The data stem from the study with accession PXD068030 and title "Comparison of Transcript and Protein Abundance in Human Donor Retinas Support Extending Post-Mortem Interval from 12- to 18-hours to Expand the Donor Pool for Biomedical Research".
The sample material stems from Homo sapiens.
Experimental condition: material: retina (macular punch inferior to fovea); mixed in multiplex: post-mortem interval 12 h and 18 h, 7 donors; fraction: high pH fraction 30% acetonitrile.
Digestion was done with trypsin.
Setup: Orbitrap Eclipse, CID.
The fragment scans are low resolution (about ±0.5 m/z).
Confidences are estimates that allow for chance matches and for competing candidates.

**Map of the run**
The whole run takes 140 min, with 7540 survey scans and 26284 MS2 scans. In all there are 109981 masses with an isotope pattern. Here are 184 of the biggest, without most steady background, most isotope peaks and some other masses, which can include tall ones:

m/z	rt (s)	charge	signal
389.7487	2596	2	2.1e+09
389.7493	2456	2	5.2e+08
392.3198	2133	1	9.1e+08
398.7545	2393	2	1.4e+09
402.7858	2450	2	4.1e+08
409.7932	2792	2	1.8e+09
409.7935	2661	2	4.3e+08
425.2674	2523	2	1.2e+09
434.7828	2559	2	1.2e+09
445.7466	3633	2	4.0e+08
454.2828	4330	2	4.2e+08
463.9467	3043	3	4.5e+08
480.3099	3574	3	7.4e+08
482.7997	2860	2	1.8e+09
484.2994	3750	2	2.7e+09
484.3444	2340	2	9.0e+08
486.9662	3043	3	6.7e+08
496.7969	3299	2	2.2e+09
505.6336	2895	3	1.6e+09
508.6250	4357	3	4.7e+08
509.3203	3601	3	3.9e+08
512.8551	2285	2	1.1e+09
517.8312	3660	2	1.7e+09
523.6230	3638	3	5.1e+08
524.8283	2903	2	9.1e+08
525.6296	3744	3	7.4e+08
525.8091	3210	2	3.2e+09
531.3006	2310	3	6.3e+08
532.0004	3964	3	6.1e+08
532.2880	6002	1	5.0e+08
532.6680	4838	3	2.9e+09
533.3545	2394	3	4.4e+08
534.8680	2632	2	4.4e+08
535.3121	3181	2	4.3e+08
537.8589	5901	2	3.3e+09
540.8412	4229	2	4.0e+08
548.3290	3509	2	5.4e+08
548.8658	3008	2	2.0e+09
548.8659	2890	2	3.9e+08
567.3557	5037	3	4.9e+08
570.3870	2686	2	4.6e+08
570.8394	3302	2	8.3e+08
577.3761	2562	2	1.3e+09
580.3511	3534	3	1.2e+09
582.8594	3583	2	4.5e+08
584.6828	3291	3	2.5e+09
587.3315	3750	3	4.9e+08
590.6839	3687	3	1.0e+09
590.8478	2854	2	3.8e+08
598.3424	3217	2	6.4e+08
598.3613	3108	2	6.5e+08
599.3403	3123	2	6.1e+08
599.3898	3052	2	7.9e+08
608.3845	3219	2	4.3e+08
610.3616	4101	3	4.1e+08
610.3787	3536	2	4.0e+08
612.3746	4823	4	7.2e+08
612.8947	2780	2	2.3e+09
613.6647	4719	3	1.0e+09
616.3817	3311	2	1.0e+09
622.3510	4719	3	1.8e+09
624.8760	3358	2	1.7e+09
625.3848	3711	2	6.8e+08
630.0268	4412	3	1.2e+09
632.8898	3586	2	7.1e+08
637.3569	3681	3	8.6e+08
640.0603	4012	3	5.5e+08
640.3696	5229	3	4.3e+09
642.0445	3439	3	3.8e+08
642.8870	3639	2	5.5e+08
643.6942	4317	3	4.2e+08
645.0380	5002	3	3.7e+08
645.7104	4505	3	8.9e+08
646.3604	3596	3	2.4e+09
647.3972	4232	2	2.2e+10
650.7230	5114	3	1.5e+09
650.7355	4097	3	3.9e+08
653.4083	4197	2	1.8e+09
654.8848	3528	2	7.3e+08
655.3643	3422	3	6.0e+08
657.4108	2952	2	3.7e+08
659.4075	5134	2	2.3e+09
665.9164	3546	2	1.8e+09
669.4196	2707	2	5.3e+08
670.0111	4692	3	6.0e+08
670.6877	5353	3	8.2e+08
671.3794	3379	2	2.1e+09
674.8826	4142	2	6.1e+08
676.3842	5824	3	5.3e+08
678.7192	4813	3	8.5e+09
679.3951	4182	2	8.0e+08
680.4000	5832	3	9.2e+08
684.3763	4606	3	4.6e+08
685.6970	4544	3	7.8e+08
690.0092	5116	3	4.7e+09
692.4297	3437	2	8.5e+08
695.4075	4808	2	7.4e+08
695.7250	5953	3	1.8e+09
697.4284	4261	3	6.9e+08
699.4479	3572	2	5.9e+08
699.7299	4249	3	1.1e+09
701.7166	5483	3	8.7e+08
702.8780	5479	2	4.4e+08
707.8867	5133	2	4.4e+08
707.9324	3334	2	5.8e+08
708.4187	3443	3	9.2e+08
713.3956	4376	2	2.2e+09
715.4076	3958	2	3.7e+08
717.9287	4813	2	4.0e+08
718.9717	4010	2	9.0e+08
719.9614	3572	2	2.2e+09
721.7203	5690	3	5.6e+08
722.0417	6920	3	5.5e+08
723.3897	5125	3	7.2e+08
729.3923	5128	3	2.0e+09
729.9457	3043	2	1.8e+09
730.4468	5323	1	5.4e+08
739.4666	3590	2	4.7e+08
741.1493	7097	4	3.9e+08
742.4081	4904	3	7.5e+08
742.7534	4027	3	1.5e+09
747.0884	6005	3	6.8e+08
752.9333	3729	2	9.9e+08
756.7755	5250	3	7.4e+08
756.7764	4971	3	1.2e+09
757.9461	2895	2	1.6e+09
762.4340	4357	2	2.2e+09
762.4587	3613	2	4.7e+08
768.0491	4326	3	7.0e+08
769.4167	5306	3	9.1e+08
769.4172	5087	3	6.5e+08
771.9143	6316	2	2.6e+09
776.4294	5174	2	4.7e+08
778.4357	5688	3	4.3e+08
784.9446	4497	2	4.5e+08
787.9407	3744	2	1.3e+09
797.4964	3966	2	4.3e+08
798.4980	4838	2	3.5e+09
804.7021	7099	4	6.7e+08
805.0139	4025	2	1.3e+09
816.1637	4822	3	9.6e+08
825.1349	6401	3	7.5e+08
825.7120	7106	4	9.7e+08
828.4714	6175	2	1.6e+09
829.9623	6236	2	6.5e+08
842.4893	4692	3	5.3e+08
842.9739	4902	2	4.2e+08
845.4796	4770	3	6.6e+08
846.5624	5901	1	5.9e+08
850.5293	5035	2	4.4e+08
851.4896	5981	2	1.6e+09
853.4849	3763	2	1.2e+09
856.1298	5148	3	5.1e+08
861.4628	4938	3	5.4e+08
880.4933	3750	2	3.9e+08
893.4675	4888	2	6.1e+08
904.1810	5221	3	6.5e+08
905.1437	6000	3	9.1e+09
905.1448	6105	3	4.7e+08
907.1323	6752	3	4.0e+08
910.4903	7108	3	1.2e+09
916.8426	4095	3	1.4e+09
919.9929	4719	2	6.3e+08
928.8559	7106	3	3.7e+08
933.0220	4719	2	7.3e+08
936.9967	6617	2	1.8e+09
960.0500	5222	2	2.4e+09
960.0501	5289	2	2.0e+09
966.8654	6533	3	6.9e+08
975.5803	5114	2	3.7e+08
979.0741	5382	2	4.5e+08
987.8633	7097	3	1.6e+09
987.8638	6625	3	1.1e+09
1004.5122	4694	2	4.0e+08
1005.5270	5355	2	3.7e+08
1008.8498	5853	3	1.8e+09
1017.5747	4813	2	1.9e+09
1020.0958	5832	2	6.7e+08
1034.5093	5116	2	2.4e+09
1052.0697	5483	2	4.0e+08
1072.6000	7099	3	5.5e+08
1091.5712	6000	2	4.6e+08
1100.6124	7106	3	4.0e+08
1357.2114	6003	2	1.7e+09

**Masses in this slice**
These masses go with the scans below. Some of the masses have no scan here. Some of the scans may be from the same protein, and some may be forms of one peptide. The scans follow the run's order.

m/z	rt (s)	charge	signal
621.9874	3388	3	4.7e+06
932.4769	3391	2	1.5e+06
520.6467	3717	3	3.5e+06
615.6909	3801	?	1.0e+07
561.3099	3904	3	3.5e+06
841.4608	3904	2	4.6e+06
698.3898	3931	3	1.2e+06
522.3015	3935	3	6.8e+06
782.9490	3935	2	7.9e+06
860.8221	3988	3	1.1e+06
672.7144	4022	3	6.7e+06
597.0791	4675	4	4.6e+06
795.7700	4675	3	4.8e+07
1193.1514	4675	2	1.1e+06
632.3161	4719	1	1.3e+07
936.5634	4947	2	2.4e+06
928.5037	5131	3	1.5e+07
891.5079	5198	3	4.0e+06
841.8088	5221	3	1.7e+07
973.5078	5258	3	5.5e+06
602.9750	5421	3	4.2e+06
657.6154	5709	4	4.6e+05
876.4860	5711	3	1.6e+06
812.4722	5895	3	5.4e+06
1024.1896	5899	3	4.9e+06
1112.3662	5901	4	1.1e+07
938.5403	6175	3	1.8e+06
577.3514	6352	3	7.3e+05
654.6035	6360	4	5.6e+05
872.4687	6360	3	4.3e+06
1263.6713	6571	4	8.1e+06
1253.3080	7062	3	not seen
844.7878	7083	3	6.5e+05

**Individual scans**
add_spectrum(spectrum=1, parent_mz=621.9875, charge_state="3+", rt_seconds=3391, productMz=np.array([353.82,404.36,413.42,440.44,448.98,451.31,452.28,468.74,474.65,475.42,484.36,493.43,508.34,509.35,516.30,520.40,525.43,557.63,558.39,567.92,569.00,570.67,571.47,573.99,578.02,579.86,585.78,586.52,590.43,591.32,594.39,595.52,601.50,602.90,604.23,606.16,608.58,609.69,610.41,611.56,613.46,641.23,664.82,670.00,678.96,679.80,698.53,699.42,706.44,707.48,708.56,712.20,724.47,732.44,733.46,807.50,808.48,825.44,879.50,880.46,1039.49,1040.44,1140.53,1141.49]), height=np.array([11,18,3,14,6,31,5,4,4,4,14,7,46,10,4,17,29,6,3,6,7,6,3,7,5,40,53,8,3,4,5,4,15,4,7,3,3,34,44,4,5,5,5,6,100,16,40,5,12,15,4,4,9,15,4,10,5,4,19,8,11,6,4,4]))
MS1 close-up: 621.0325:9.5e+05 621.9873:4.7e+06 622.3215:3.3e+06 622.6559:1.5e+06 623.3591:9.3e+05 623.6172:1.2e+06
Peptide matches: {"[TMTpro]-TYYFC[Carbamidomethyl]TDTGK[TMTpro]": "almost certain"}
Source protein: Pleckstrin homology domain-containing family A member 5 (PLEKHA5, Q9HAU0)
Peak annotations:
  451.31 y1+
  508.34 y2+
  724.47 y4+
  825.44 y5+
  413.42 y5++
  493.43 y6++
  732.44 b3+
  879.50 b4+
  440.44 b4++
  1039.49 b5+
  520.40 b5++
  1140.53 b6+
  678.96 b8++
  707.48 b9++
  706.44 y4-H2O+
  807.50 y5-H2O+
  404.36 y5-H2O++
  484.36 y6-H2O++
  698.53 b9-H2O++
  452.28 y1+ iso1
  509.35 y2+ iso1
  733.46 b3+ iso1
  880.46 b4+ iso1
  1040.44 b5+ iso1
  1141.49 b6+ iso1

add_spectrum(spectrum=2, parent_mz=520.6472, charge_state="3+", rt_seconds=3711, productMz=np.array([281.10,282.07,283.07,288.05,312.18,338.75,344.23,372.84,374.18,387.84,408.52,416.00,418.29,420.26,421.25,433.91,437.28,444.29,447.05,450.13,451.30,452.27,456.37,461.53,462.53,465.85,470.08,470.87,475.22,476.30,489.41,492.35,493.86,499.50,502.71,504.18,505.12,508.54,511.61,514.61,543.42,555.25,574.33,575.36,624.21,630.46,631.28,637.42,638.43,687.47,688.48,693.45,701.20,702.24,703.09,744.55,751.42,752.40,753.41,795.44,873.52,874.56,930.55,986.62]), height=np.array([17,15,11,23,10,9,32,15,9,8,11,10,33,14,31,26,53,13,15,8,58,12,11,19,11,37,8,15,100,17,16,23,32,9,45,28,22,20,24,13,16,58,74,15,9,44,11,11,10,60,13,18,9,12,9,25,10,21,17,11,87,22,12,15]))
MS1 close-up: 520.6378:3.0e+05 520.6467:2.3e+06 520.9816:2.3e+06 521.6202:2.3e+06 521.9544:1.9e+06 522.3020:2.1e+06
Peptide matches: {"[TMTpro]-LVLGGELVYHR": "almost certain"}
Source protein: Mitochondrial import receptor subunit TOM40B (TOMM40L, Q969M1)
Peak annotations:
  312.18 y2+
  475.22 y3+
  574.33 y4+
  344.23 y5++
  930.55 y8+
  465.85 y8++
  418.29 b1+
  630.46 b3+
  744.55 b5+
  372.84 b5++
  986.62 b7+
  493.86 b7++
  543.42 b8++
  693.45 b10++
  489.41 a2+
  437.28 y7++ or b6++
  687.47 b4+ or y5+
  873.52 b6+ or y7+
  476.30 y3+ iso1
  575.36 y4+ iso1
  631.28 b3+ iso1

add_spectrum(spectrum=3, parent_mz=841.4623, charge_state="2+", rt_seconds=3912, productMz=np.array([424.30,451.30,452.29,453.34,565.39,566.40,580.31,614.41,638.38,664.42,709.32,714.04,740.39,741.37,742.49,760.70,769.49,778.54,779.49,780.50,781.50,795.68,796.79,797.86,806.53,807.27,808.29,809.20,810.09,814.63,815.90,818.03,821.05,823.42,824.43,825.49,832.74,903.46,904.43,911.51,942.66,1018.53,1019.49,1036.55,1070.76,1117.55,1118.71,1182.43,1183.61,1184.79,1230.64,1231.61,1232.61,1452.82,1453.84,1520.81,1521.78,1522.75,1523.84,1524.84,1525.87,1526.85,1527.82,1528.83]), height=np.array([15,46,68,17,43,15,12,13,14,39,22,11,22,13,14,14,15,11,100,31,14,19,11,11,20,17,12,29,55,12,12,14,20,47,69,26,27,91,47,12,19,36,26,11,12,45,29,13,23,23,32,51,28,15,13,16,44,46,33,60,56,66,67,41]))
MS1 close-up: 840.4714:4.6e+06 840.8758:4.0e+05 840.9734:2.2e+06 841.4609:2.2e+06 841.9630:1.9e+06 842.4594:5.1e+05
Peptide matches: {"[TMTpro]-FIVDYC[Carbamidomethyl]EK[TMTpro]": "almost certain"}
Source protein: KIF-binding protein (KIFBP, Q96EK5)
Peak annotations:
  451.30 y1+
  580.31 y2+
  740.39 y3+
  903.46 y4+
  1018.53 y5+
  1117.55 y6+
  1230.64 y7+
  452.29 b1+
  565.39 b2+
  664.42 b3+
  779.49 b4+
  942.66 b5+
  1231.61 b7+
  424.30 a1+
  832.74 precursor-H2O++
  453.34 b1+ iso1
  566.40 b2+ iso1
  741.37 y3+ iso1
  780.50 b4+ iso1
  904.43 y4+ iso1
  1019.49 y5+ iso1
  1118.71 y6+ iso1
  1232.61 b7+ iso1

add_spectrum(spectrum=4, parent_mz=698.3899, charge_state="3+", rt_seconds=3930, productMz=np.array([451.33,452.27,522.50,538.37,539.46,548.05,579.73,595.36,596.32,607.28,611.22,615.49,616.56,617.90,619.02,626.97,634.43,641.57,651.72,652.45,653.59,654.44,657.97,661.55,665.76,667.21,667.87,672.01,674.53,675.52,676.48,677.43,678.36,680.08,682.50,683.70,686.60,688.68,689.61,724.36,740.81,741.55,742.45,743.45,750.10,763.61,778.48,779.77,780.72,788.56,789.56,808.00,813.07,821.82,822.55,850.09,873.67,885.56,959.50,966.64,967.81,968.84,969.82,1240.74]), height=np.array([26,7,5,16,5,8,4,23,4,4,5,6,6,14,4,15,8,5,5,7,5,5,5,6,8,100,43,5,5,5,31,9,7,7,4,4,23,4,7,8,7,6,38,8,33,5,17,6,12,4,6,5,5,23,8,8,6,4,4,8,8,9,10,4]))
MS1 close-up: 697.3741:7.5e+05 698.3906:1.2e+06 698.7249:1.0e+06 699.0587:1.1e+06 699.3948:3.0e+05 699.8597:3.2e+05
Peptide matches: {"[TMTpro]-YQQLEGAGTVFGSK[TMTpro]": "almost certain"}
Source protein: Myb/SANT-like DNA-binding domain-containing protein 2 (MSANTD2, Q6P1R3)
Peak annotations:
  451.33 y1+
  538.37 y2+
  595.36 y3+
  742.45 y4+
  724.36 b3+
  966.64 b5+
  626.97 b9++
  676.48 b10++
  750.10 b11++
  778.48 b12++
  821.82 b13++
  617.90 b9-H2O++
  667.21 b10-H2O++
  452.27 y1+ iso1
  539.46 y2+ iso1
  743.45 y4+ iso1

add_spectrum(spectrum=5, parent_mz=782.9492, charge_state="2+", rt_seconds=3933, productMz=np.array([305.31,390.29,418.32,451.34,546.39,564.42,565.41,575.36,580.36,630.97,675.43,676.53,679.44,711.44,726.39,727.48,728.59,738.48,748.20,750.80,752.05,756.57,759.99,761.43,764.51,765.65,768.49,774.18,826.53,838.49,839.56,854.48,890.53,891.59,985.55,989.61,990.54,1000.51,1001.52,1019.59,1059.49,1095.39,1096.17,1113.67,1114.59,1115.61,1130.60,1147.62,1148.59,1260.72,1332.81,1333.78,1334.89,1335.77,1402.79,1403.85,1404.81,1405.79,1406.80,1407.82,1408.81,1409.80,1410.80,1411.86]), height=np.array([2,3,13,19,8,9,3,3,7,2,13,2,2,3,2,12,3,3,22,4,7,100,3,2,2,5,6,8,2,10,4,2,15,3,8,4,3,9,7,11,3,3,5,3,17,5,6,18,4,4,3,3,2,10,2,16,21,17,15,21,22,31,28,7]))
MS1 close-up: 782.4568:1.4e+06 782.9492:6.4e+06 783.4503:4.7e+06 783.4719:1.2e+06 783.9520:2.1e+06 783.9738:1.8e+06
Peptide matches: {"[TMTpro]-LQEYFEK[TMTpro]": "almost certain"}
Source protein: Protein PTHB1 (BBS9, Q3SYG4)
Peak annotations:
  451.34 y1+
  580.36 y2+
  727.48 y3+
  890.53 y4+
  1019.59 y5+
  1147.62 y6+
  418.32 b1+
  546.39 b2+
  675.43 b3+
  838.49 b4+
  985.55 b5+
  1114.59 b6+
  1130.60 y6-NH3+
  390.29 a1+
  774.18 precursor-H2O++
  676.53 b3+ iso1
  728.59 y3+ iso1
  839.56 b4+ iso1
  891.59 y4+ iso1
  1115.61 b6+ iso1
  1148.59 y6+ iso1

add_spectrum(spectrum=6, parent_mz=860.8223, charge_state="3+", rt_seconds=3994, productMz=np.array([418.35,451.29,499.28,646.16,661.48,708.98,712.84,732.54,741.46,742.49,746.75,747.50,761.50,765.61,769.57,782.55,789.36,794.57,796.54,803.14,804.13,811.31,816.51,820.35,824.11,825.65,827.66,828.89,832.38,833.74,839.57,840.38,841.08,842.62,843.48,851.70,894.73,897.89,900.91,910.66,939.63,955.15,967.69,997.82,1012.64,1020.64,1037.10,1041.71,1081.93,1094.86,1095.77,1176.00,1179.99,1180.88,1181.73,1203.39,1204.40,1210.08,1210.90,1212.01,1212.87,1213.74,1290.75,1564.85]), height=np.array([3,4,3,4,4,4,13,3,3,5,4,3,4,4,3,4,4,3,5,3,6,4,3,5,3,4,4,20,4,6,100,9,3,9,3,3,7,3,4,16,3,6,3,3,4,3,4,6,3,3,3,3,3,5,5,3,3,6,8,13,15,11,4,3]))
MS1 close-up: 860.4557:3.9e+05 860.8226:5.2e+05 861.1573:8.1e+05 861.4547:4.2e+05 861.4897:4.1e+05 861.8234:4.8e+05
Peptide matches: {"[TMTpro]-LQEQLM[Oxidation]GAVVMEK[TMTpro]PNIR": "more likely than not", "[TMTpro]-LQEQLMGAVVM[Oxidation]EK[TMTpro]PNIR": "less likely"}
The doubt is over which residue is modified.
Source protein: Vacuolar protein sorting-associated protein 4A (VPS4A, Q9UN37)
Peak annotations, taking the likeliest candidate:
  499.28 y4+
  418.35 b1+
  1041.71 b13++

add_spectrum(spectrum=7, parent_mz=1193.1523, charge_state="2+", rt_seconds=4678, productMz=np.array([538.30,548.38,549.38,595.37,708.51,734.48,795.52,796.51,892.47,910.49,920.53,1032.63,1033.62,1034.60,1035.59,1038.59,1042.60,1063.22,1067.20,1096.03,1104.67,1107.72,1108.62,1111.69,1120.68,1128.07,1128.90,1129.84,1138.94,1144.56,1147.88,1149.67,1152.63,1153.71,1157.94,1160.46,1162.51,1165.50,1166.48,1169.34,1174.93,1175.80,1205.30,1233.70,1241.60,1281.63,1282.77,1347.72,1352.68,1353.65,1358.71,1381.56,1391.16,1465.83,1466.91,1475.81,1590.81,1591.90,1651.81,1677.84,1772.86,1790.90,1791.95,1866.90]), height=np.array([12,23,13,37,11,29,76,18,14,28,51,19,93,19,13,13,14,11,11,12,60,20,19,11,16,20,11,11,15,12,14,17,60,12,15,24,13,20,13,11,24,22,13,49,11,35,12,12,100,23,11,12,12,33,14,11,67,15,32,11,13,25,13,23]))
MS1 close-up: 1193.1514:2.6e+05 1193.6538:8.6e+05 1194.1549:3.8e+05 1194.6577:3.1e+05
Peptide matches: {"[TMTpro]-TLSQWIAENQDSLGSK[TMTpro]": "almost certain"}
Source protein: Mannose-6-phosphate isomerase (MPI, P34949)
Peak annotations:
  538.30 y2+
  595.37 y3+
  708.51 y4+
  795.52 y5+
  910.49 y6+
  1038.59 y7+
  1152.63 y8+
  1281.63 y9+
  1352.68 y10+
  1465.83 y11+
  1651.81 y12+
  1866.90 y14+
  734.48 b4+
  920.53 b5+
  1033.62 b6+
  1104.67 b7+
  1233.70 b8+
  1347.72 b9+
  1475.81 b10+
  1590.81 b11+
  1677.84 b12+
  1790.90 b13+
  1772.86 b13-H2O+
  892.47 y6-H2O+ or a5+
  796.51 y5+ iso1
  1034.60 b6+ iso1
  1153.71 y8+ iso1
  1282.77 y9+ iso1
  1353.65 y10+ iso1
  1466.91 y11+ iso1
  1591.90 b11+ iso1
  1791.95 b13+ iso1

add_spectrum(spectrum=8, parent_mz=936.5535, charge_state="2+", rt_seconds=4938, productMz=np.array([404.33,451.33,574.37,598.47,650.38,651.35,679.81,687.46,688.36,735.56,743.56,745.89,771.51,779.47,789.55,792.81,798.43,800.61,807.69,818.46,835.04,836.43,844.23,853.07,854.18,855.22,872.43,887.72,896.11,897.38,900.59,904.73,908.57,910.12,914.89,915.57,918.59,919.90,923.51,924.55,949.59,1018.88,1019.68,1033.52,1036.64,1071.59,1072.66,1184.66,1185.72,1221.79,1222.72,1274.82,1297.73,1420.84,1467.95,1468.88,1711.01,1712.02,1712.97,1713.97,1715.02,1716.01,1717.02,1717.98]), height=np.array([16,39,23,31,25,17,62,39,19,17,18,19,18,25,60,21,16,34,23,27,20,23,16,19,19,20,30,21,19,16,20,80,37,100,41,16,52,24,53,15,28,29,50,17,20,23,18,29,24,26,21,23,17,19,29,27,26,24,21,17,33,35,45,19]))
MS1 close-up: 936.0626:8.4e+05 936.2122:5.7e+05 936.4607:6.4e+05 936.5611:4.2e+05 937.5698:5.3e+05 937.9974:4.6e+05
Peptide matches: {"[TMTpro]-VGLLLEYEAQK[TMTpro] as its M+1 isotope": "about even"}
Source protein: SPRY domain-containing protein 4 (SPRYD4, Q8WW59), if the peptide is right
Peak annotations:
  451.33 y1+
  650.38 y3+
  779.47 y4+
  1071.59 y6+
  1184.66 y7+
  1297.73 y8+
  1467.95 y10+
  404.33 b1+
  574.37 b3+
  687.46 b4+
  800.61 b5+
  1221.79 b8+
  1420.84 b10+
  1274.82 b9-H2O+
  688.36 b4+ iso1
  1072.66 y6+ iso1
  1185.72 y7+ iso1
  1222.72 b8+ iso1
  1468.88 y10+ iso1

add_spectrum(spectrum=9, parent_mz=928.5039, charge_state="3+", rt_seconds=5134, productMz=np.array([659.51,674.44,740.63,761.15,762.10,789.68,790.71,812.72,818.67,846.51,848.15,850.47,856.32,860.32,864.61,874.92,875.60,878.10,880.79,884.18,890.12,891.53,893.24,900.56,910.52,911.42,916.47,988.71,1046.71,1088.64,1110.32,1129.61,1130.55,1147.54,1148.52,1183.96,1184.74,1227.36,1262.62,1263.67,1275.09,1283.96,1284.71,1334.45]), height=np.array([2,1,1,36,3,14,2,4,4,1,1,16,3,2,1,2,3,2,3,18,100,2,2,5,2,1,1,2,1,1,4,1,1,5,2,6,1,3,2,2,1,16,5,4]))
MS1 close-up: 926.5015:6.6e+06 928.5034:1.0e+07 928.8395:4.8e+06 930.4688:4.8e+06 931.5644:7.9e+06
Peptide matches: {"[TMTpro]-AGLGAWVEK[TMTpro]PTEQDQFSLTP as its M+1 isotope": "almost certain"}
Source protein: Double-stranded RNA-specific editase 1 (ADARB1, P78563)
Peak annotations:
  761.15 b9++
  988.71 b13++
  1183.96 b16++
  1227.36 b17++
  1283.96 b18++
  1334.45 b19++
  1147.54 y10-H2O+

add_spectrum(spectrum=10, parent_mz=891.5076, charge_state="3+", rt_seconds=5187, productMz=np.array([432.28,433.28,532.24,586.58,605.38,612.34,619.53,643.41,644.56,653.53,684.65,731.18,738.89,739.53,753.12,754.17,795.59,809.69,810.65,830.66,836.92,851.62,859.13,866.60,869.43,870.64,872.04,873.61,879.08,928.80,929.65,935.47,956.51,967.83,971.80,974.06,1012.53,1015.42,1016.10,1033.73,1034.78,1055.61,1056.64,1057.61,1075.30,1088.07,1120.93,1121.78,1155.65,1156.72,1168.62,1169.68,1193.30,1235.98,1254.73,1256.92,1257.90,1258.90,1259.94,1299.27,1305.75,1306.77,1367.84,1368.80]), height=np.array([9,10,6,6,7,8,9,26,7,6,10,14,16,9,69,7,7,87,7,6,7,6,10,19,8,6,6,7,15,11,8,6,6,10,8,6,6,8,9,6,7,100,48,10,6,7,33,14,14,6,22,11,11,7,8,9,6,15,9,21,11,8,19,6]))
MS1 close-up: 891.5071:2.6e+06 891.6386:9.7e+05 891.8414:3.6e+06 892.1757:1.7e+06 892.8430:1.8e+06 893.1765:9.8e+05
Peptide matches: {"[TMTpro]-QPIPSEGLQLHLPQVLADAVSR": "almost certain"}
Source protein: Double-stranded RNA-specific editase 1 (ADARB1, P78563)
Peak annotations:
  432.28 y4+
  1055.61 y10+
  1168.62 y11+
  1305.75 y12+
  653.53 y12++
  859.13 y16++
  1015.42 y19++
  433.28 b1+
  643.41 b3+
  956.51 b6+
  1254.73 b9+
  1367.84 b10+
  753.12 b11++
  809.69 b12++
  971.80 b15++
  1120.93 y21++ or b18++
  644.56 b3+ iso1
  1056.64 y10+ iso1
  1169.68 y11+ iso1
  1306.77 y12+ iso1
  1368.80 b10+ iso1

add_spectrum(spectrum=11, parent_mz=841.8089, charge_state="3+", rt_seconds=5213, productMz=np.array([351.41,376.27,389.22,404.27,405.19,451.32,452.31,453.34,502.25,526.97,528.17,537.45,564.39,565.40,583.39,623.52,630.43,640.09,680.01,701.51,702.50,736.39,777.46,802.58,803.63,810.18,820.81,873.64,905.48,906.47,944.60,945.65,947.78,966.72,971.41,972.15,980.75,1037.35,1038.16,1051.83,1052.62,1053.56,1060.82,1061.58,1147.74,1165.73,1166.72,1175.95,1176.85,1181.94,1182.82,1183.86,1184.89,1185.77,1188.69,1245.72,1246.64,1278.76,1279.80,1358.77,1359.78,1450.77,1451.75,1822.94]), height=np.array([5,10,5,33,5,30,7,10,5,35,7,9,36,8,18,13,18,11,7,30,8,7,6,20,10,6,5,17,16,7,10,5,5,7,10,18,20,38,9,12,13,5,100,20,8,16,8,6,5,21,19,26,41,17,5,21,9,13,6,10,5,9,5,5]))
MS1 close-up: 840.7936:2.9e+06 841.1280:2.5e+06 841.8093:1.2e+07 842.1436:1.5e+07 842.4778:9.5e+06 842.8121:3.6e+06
Peptide matches: {"[TMTpro]-VPEFQFLIGDEAATHLK[TMTpro]": "almost certain"}
Source protein: Mannose-6-phosphate isomerase (MPI, P34949)
Peak annotations:
  451.32 y1+
  564.39 y2+
  701.51 y3+
  351.41 y3++
  802.58 y4+
  873.64 y5+
  944.60 y6+
  537.45 y7++
  1188.69 y8+
  1245.72 y9+
  623.52 y9++
  1358.77 y10+
  680.01 y10++
  736.39 y11++
  810.18 y12++
  947.78 y14++
  1060.82 y16++
  404.27 b1+
  630.43 b3+
  777.46 b4+
  389.22 b4++
  905.48 b5+
  453.34 b5++
  1052.62 b6+
  526.97 b6++
  1165.73 b7+
  1278.76 b8+
  640.09 b8++
  1450.77 b10+
  1822.94 b14+
  980.75 b15++
  1037.35 b16++
  1051.83 y16-H2O++
  1147.74 b7-H2O+
  376.27 a1+
  583.39 b7++ or y13+++
  405.19 b1+ iso1
  452.31 y1+ iso1
  565.40 y2+ iso1
  702.50 y3+ iso1
  803.63 y4+ iso1
  906.47 b5+ iso1
  945.65 y6+ iso1
  1053.56 b6+ iso1
  1166.72 b7+ iso1
  1246.64 y9+ iso1
  1279.80 b8+ iso1
  1359.78 y10+ iso1
  1451.75 b10+ iso1

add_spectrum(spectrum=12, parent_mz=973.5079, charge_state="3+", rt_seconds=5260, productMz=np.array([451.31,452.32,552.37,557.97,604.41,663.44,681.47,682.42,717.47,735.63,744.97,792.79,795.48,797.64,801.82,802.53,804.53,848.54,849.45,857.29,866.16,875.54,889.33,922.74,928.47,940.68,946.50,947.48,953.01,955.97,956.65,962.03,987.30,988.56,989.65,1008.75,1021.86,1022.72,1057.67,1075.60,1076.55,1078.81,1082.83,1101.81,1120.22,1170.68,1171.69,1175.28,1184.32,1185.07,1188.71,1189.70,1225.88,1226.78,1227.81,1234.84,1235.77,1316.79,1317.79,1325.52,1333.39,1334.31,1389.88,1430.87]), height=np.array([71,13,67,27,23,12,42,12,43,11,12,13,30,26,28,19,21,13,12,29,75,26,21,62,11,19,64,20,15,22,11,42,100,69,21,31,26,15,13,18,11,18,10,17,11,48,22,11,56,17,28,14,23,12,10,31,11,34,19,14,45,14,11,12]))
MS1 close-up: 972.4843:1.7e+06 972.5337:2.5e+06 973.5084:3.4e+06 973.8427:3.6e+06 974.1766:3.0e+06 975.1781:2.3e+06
Peptide matches: {"[TMTpro]-DALLSALSIQNYHLEC[Trioxidation]NETK[TMTpro]": "highly likely"}
Source protein: Spectrin beta chain, non-erythrocytic 1 (SPTBN1, Q01082)
Peak annotations:
  451.31 y1+
  552.37 y2+
  681.47 y3+
  795.48 y4+
  946.50 y5+
  1325.52 y8+
  744.97 y9++
  801.82 y10++
  1101.81 y16++
  604.41 b3+
  717.47 b4+
  804.53 b5+
  875.54 b6+
  988.56 b7+
  1188.71 b9+
  1316.79 b10+
  1430.87 b11+
  797.64 b12++
  987.30 b15++
  1184.32 b18++
  1234.84 b19++
  928.47 y5-H2O+
  1057.67 b8-H2O+
  1170.68 b9-H2O+
  1175.28 b18-H2O++
  663.44 y3-H2O+ or y8++
  866.16 b13++ or y11++
  922.74 b14++ or y12++
  1075.60 y6+ or b8+
  452.32 y1+ iso1
  682.42 y3+ iso1
  947.48 y5+ iso1
  989.65 b7+ iso1
  1171.69 b9-H2O+ iso1
  1189.70 b9+ iso1
  1317.79 b10+ iso1

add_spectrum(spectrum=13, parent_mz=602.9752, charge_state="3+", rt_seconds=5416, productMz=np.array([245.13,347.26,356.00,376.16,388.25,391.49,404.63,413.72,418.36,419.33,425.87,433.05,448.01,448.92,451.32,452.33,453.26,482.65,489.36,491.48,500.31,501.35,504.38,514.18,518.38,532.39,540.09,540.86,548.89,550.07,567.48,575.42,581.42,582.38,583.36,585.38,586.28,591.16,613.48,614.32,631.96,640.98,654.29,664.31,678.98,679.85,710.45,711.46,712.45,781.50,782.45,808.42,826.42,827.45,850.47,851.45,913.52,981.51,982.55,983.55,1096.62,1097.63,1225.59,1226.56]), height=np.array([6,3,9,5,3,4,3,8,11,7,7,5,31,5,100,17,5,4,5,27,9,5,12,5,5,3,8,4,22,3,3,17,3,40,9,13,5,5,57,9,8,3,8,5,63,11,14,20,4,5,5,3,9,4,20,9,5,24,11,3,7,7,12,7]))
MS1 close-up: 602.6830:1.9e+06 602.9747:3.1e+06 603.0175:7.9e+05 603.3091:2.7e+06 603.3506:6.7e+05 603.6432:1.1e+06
Peptide matches: {"[TMTpro]-IMDWMDEMK[TMTpro]": "almost certain"}
Source protein: Spectrin beta chain, non-erythrocytic 1 (SPTBN1, Q01082)
Peak annotations:
  451.32 y1+
  582.38 y2+
  711.46 y3+
  826.42 y4+
  413.72 y4++
  418.36 b1+
  664.31 b3+
  850.47 b4+
  425.87 b4++
  981.51 b5+
  491.48 b5++
  1096.62 b6+
  548.89 b6++
  1225.59 b7+
  613.48 b7++
  678.98 b8++
  808.42 y4-H2O+
  452.33 y1+ iso1
  583.36 y2+ iso1
  712.45 y3+ iso1
  827.45 y4+ iso1
  851.45 b4+ iso1
  982.55 b5+ iso1
  1226.56 b7+ iso1

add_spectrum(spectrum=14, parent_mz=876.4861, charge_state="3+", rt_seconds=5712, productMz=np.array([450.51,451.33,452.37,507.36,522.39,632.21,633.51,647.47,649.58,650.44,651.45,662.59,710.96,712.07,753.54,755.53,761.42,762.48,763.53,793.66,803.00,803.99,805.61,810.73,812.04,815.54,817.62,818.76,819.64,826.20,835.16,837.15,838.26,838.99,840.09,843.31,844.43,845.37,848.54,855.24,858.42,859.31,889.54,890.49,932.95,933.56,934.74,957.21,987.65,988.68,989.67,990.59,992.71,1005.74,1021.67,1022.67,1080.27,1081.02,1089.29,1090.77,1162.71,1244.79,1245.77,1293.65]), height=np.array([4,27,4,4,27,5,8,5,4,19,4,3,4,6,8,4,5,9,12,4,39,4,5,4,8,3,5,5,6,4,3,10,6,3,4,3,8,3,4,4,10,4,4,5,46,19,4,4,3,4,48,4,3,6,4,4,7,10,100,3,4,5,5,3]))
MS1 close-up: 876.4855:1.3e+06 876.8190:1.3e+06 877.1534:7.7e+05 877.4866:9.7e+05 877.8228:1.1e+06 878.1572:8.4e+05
Peptide matches: {"[TMTpro]-SAGLQGAC[Carbamidomethyl]LMETVELLQAK[TMTpro]": "almost certain"}
Source protein: Dynactin subunit 2 (DCTN2, Q13561)
Peak annotations:
  451.33 y1+
  522.39 y2+
  650.44 y3+
  763.53 y4+
  1005.74 y6+
  761.42 b5+
  889.54 b7+
  1162.71 b9+
  1293.65 b10+
  762.48 b12++
  812.04 b13++
  932.95 b15++
  989.67 b16++
  1089.29 b18++
  987.65 y6-H2O+
  803.00 b13-H2O++
  452.37 y1+ iso1
  651.45 y3+ iso1

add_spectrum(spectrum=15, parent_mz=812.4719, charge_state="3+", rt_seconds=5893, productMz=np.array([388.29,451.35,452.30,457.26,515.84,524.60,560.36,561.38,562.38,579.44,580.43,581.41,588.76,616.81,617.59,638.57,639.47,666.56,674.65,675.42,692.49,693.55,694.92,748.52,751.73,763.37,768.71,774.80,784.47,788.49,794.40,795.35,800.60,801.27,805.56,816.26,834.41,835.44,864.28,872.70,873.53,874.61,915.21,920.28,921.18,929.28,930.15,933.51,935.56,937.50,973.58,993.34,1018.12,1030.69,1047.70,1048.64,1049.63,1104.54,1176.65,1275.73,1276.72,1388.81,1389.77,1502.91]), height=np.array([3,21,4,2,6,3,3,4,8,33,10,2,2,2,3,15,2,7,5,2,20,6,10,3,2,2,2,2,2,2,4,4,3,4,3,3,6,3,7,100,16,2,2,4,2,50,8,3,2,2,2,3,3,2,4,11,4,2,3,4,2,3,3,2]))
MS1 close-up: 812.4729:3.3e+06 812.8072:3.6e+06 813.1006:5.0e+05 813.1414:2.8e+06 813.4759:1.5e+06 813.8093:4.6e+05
Peptide matches: {"[TMTpro]-EN[Deamidated]DAVTIQVLNQLIQK[TMTpro]": "highly likely"}
Source protein: Vacuolar protein sorting-associated protein 35 (VPS35, Q96QK1)
Peak annotations:
  451.35 y1+
  579.44 y2+
  692.49 y3+
  805.56 y4+
  933.51 y5+
  1047.70 y6+
  834.41 b5+
  1048.64 b7+
  1176.65 b8+
  1275.73 b9+
  638.57 b9++
  1388.81 b10+
  1502.91 b11+
  872.70 b13++
  929.28 b14++
  561.38 y2-H2O+
  562.38 y2-NH3+
  694.92 b10++ or y9++
  452.30 y1+ iso1
  580.43 y2+ iso1
  693.55 y3+ iso1
  835.44 b5+ iso1
  1049.63 b7+ iso1
  1276.72 b9+ iso1
  1389.77 b10+ iso1

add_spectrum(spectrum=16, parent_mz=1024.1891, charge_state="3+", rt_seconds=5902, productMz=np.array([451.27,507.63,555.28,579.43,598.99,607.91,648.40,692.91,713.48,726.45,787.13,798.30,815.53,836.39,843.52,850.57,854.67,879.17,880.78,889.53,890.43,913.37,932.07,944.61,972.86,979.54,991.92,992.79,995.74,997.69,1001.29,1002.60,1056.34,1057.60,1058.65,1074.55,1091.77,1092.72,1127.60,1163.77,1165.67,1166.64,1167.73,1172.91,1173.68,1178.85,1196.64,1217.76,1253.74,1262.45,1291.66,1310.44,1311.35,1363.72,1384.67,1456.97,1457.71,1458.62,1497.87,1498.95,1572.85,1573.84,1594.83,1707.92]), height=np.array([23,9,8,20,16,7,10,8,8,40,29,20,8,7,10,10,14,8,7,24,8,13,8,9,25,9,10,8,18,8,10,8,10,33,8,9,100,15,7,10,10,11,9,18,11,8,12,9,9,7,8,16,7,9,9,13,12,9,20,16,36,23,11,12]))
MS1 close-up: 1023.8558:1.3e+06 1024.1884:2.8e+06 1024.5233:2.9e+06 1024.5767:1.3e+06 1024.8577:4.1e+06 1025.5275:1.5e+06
Peptide matches: {"[TMTpro]-LSNPLDIC[Carbamidomethyl]YDVLC[Carbamidomethyl]ENAYFQK[TMTpro]": "almost certain"}
Source protein: WD repeat-containing protein 11 (WDR11, Q9BZH6)
Peak annotations:
  451.27 y1+
  579.43 y2+
  726.45 y3+
  889.53 y4+
  1074.55 y6+
  944.61 b6+
  1057.60 b7+
  1594.83 b11+
  798.30 b11++
  1707.92 b12+
  854.67 b12++
  1056.34 b15++
  1091.77 b16++
  1217.76 b8+ or y17-H2O++
  1363.72 y8+ or b9-NH3+
  890.43 y4+ iso1
  1058.65 b7+ iso1

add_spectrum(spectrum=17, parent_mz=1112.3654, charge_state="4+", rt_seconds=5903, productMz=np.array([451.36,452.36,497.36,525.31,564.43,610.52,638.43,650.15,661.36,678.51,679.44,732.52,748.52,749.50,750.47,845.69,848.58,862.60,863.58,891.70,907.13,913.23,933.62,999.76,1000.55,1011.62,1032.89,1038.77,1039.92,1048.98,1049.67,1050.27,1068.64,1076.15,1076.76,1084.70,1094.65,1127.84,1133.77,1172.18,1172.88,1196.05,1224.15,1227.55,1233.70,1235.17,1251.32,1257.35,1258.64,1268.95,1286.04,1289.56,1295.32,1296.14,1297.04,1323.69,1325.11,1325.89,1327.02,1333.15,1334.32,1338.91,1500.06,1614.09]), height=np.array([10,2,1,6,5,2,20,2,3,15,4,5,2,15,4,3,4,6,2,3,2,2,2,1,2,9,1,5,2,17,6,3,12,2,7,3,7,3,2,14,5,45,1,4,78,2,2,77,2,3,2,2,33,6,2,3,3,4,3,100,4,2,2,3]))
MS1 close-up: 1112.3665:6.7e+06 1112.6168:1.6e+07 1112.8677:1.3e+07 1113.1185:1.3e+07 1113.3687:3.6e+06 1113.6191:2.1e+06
Peptide matches: {"[TMTpro]-K[TMTpro]K[TMTpro]EPVGDDESVPENVLSFDDLTADALANLK[TMTpro]": "almost certain"}
Source protein: Serine--tRNA ligase, cytoplasmic (SARS1, P49591)
Peak annotations:
  451.36 y1+
  564.43 y2+
  678.51 y3+
  749.50 y4+
  862.60 y5+
  933.62 y6+
  1333.15 y22++
  891.70 b8++
  1048.98 b11++
  1614.09 b21++
  1172.18 b24+++
  1196.05 b25+++
  1233.70 b26+++
  1257.35 b27+++
  1295.32 b28+++
  661.36 y3-NH3+
  732.52 y4-NH3+
  452.36 y1+ iso1
  679.44 y3+ iso1
  750.47 y4+ iso1
  863.58 y5+ iso1

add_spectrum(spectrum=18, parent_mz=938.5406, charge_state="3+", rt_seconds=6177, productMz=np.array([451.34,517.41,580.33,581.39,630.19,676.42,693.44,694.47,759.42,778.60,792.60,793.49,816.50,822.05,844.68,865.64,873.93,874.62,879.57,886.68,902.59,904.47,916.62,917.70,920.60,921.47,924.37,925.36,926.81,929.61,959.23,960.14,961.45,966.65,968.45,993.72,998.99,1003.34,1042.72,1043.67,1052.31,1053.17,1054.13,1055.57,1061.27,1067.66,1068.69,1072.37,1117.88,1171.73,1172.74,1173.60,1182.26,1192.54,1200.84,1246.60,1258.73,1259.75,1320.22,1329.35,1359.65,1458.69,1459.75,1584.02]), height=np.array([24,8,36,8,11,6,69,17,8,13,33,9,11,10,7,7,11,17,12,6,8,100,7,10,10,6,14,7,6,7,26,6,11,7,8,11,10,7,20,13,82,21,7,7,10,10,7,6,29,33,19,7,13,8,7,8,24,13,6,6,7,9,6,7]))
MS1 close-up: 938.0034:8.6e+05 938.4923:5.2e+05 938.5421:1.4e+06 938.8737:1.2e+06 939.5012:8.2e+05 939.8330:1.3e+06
Peptide matches: {"[TMTpro]-VIELGLLESPDIYTSSVLEK[TMTpro]": "almost certain"}
Source protein: Probable helicase senataxin (SETX, Q7Z333)
Peak annotations:
  451.34 y1+
  580.33 y2+
  693.44 y3+
  879.57 y5+
  966.65 y6+
  1067.66 y7+
  1458.69 y10+
  778.60 y11++
  822.05 y12++
  886.68 y13++
  517.41 b2+
  759.42 b4+
  816.50 b5+
  929.61 b6+
  1042.72 b7+
  1171.73 b8+
  1258.73 b9+
  1584.02 b12+
  873.93 b13++
  924.37 b14++
  1061.27 b17++
  1117.88 b18++
  1182.26 b19++
  676.42 y3-NH3+
  959.23 b15-H2O++
  1052.31 b17-H2O++
  792.60 y4+ or b12++
  581.39 y2+ iso1
  694.47 y3+ iso1
  1043.67 b7+ iso1
  1068.69 y7+ iso1
  1172.74 b8+ iso1
  1259.75 b9+ iso1
  1459.75 y10+ iso1

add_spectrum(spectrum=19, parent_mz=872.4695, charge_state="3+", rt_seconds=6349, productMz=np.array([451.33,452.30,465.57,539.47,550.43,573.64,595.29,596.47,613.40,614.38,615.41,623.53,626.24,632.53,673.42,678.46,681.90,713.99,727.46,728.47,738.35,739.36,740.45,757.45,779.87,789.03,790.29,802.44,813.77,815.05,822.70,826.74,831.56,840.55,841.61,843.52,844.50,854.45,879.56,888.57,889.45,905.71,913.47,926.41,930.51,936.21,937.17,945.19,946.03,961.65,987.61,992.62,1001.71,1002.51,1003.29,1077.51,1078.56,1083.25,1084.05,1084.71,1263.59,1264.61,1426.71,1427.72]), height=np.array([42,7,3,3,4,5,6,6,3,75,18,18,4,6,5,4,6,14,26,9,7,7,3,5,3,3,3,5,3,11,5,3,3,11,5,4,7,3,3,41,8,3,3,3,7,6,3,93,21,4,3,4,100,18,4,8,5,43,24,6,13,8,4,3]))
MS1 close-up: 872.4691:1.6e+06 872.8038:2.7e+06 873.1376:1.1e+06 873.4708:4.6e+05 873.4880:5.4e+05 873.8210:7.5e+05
Peptide matches: {"[TMTpro]-N[Deamidated]GPVEGAFSVYSDFLLYK[TMTpro]": "highly likely"}
Source protein: Cathepsin B (CTSB, P07858)
Peak annotations:
  451.33 y1+
  614.38 y2+
  727.46 y3+
  840.55 y4+
  987.61 y5+
  595.29 y7++
  843.52 y11++
  673.42 b4+
  802.44 b5+
  930.51 b7+
  1077.51 b8+
  1263.59 b10+
  1426.71 b11+
  713.99 b11++
  757.45 b12++
  815.05 b13++
  888.57 b14++
  945.19 b15++
  1001.71 b16++
  1083.25 b17++
  1084.71 y6-H2O+
  913.47 b7-NH3+
  623.53 b10-H2O++
  452.30 y1+ iso1
  615.41 y2+ iso1
  728.47 y3+ iso1
  841.61 y4+ iso1
  1078.56 b8+ iso1
  1264.61 b10+ iso1
  1427.72 b11+ iso1

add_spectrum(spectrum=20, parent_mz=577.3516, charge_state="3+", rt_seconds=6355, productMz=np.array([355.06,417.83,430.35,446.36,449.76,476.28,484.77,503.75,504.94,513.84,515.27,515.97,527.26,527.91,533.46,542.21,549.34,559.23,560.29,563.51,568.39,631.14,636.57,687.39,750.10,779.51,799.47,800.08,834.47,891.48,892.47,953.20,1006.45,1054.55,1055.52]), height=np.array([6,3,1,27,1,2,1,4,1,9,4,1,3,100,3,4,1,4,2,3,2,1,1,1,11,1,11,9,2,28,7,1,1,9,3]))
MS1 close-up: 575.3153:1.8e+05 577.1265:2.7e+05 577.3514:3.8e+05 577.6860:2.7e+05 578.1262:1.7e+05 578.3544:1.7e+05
Peptide matches: {"[TMTpro]-QIVLTGILEQVVN": "about even"}
Source protein: Vacuolar protein sorting-associated protein 35 (VPS35, Q96QK1), if the peptide is right
Peak annotations:
  515.27 b7++
  750.10 b11++
  799.47 b12++

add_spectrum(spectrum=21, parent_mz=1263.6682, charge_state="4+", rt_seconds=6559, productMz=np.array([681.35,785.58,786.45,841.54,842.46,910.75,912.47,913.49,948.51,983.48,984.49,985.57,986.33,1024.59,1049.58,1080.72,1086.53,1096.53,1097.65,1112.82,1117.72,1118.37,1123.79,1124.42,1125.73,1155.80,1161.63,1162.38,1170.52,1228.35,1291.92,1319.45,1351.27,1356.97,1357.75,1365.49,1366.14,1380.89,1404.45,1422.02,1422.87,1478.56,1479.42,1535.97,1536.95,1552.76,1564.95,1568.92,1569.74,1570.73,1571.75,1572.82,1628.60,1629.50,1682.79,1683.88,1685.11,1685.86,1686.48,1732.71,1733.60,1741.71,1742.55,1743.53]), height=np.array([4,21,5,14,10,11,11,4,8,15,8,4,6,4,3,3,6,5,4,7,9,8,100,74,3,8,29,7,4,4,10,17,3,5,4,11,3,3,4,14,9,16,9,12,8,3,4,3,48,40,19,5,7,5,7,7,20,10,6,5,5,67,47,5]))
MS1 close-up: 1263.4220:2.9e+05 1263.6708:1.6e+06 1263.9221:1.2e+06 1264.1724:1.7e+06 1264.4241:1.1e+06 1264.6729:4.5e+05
Peptide matches: {"[TMTpro]-SYPGSQLDILIDQ[Deamidated]GK[TMTpro]DDQFLLDGQLLPDNFIAAC[Carbamidomethyl]TEK[TMTpro]": "less likely", "[TMTpro]-SYPGSQLDILIDQGK[TMTpro]DDQFLLDGQLLPDNFIAAC[Carbamidomethyl]TEK[TMTpro] as its M+1 isotope": "less likely", "[TMTpro]-SYPGSQ[Deamidated]LDILIDQGK[TMTpro]DDQFLLDGQLLPDNFIAAC[Carbamidomethyl]TEK[TMTpro]": "less likely", "[TMTpro]-SYPGSQLDILIDQGK[TMTpro]DDQFLLDGQLLPDN[Deamidated]FIAAC[Carbamidomethyl]TEK[TMTpro]": "less likely"}
Source protein: S-formylglutathione hydrolase (ESD, P10768), if the peptide is right
Peak annotations, taking the likeliest candidate:
  681.35 y3+
  841.54 y4+
  912.47 y5+
  983.48 y6+
  1096.53 y7+
  1569.74 y11+
  785.58 y11++
  1682.79 y12+
  1161.63 y18++
  1228.35 b17++
  1291.92 b18++
  1365.49 b19++
  1422.02 b20++
  1478.56 b21++
  1564.95 b23++
  1741.71 b26++
  1552.76 y11-NH3+
  842.46 y4+ iso1
  913.49 y5+ iso1
  984.49 y6+ iso1
  1097.65 y7+ iso1
  1570.73 y11+ iso1
  1683.88 y12+ iso1

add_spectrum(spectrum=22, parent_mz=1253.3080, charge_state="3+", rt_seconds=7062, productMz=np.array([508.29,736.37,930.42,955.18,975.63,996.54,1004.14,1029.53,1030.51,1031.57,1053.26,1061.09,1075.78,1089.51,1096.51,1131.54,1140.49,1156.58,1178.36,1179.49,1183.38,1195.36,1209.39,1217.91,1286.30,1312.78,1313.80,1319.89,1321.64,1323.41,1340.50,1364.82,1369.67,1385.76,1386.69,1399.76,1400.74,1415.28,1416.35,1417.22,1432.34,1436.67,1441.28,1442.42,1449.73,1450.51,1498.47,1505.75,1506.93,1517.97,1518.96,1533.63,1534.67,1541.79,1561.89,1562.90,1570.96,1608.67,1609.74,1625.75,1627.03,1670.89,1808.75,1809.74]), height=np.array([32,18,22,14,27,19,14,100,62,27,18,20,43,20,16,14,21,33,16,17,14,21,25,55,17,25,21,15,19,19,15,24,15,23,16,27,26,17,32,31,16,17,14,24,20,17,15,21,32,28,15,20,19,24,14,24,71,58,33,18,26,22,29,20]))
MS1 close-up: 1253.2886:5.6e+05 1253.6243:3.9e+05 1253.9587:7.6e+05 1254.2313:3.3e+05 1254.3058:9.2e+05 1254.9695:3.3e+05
Peptide matches: none found

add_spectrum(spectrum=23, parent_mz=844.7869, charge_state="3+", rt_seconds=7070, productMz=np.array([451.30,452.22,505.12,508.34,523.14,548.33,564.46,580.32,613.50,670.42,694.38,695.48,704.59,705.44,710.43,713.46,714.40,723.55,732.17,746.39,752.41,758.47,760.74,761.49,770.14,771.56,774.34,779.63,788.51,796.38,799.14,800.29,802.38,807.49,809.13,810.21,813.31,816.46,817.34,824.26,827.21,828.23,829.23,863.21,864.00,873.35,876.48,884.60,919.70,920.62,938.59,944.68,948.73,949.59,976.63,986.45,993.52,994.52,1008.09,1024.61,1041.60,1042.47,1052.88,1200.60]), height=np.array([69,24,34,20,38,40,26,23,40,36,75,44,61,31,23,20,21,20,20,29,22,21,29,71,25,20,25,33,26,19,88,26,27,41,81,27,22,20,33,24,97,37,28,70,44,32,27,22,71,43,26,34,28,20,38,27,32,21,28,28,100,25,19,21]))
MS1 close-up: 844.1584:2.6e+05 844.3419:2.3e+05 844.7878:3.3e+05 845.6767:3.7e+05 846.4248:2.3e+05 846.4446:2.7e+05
Peptide matches: {"[TMTpro]-FLQDC[Carbamidomethyl]QELSLWINEK[TMTpro] as its M+1 isotope": "about even", "[TMTpro]-FLQ[Deamidated]DC[Carbamidomethyl]QELSLWINEK[TMTpro]": "less likely", "[TMTpro]-FLQDC[Carbamidomethyl]Q[Deamidated]ELSLWINEK[TMTpro]": "less likely"}
Source protein: Spectrin beta chain, non-erythrocytic 1 (SPTBN1, Q01082)
Peak annotations, taking the likeliest candidate:
  451.30 y1+
  580.32 y2+
  694.38 y3+
  807.49 y4+
  993.52 y5+
  613.50 b7++
  713.46 b9++
  770.14 b10++
  863.21 b11++
  919.70 b12++
  976.63 b13++
  695.48 y3+ iso1
  994.52 y5+ iso1

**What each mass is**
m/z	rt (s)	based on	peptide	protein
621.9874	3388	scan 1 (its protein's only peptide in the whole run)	[TMTpro]-TYYFC[Carbamidomethyl]TDTGK[TMTpro]	PLEKHA5 (rests on one peptide)
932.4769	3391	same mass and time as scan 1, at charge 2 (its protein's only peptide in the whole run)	[TMTpro]-TYYFC[Carbamidomethyl]TDTGK[TMTpro]	PLEKHA5 (rests on one peptide)
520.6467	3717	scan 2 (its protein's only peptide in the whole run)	[TMTpro]-LVLGGELVYHR	TOMM40L (rests on one peptide)
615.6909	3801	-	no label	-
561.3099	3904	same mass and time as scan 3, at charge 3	[TMTpro]-FIVDYC[Carbamidomethyl]EK[TMTpro]	KIFBP
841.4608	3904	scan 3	[TMTpro]-FIVDYC[Carbamidomethyl]EK[TMTpro]	KIFBP
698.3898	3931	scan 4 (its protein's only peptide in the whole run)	[TMTpro]-YQQLEGAGTVFGSK[TMTpro]	MSANTD2 (rests on one peptide)
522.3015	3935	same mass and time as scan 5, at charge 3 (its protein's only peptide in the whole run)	[TMTpro]-LQEYFEK[TMTpro]	BBS9 (rests on one peptide)
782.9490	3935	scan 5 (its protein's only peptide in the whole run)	[TMTpro]-LQEYFEK[TMTpro]	BBS9 (rests on one peptide)
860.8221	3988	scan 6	[TMTpro]-LQEQLM[Oxidation]GAVVMEK[TMTpro]PNIR (site uncertain)	VPS4A
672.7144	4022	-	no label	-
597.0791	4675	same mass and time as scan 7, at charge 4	[TMTpro]-TLSQWIAENQDSLGSK[TMTpro]	MPI
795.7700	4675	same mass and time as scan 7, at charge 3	[TMTpro]-TLSQWIAENQDSLGSK[TMTpro]	MPI
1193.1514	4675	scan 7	[TMTpro]-TLSQWIAENQDSLGSK[TMTpro]	MPI
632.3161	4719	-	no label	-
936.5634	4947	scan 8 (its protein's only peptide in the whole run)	[TMTpro]-VGLLLEYEAQK[TMTpro] as its M+1 isotope (uncertain)	SPRYD4, if the peptide is right (rests on one peptide)
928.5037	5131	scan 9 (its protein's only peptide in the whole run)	[TMTpro]-AGLGAWVEK[TMTpro]PTEQDQFSLTP as its M+1 isotope	ADARB1 (rests on one peptide)
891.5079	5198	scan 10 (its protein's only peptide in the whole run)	[TMTpro]-QPIPSEGLQLHLPQVLADAVSR	ADARB1 (rests on one peptide)
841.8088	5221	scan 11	[TMTpro]-VPEFQFLIGDEAATHLK[TMTpro]	MPI
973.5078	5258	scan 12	[TMTpro]-DALLSALSIQNYHLEC[Trioxidation]NETK[TMTpro]	SPTBN1
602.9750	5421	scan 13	[TMTpro]-IMDWMDEMK[TMTpro]	SPTBN1
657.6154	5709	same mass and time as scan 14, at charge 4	[TMTpro]-SAGLQGAC[Carbamidomethyl]LMETVELLQAK[TMTpro]	DCTN2
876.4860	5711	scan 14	[TMTpro]-SAGLQGAC[Carbamidomethyl]LMETVELLQAK[TMTpro]	DCTN2
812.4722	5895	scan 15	[TMTpro]-EN[Deamidated]DAVTIQVLNQLIQK[TMTpro]	VPS35
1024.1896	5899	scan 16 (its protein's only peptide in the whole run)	[TMTpro]-LSNPLDIC[Carbamidomethyl]YDVLC[Carbamidomethyl]ENAYFQK[TMTpro]	WDR11 (rests on one peptide)
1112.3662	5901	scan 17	[TMTpro]-K[TMTpro]K[TMTpro]EPVGDDESVPENVLSFDDLTADALANLK[TMTpro]	SARS1
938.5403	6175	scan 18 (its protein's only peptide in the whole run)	[TMTpro]-VIELGLLESPDIYTSSVLEK[TMTpro]	SETX (rests on one peptide)
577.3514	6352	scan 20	[TMTpro]-QIVLTGILEQVVN (uncertain)	VPS35, if the peptide is right
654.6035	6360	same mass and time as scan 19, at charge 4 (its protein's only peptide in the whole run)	[TMTpro]-N[Deamidated]GPVEGAFSVYSDFLLYK[TMTpro]	CTSB (rests on one peptide)
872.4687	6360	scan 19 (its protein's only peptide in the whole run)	[TMTpro]-N[Deamidated]GPVEGAFSVYSDFLLYK[TMTpro]	CTSB (rests on one peptide)
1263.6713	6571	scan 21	[TMTpro]-SYPGSQLDILIDQ[Deamidated]GK[TMTpro]DDQFLLDGQLLPDNFIAAC[Carbamidomethyl]TEK[TMTpro] (only a guess)	ESD, if the peptide is right
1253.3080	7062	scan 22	no label	-
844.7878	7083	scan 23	[TMTpro]-FLQDC[Carbamidomethyl]QELSLWINEK[TMTpro] as its M+1 isotope (modification uncertain)	SPTBN1

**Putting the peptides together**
- Scans 7 and 11: 2 peptides of Mannose-6-phosphate isomerase (MPI, P34949). These scans cover residues 70-85 and 164-180 of its 423 residues.
- Scans 9 and 10: 2 peptides of Double-stranded RNA-specific editase 1 (ADARB1, P78563). These scans cover residues 308-329 and 722-741 of its 741 residues.
- Scans 12, 13 and 23: 3 peptides of Spectrin beta chain, non-erythrocytic 1 (SPTBN1, Q01082). These scans cover residues 540-548, 949-968 and 1280-1294 of its 2364 residues.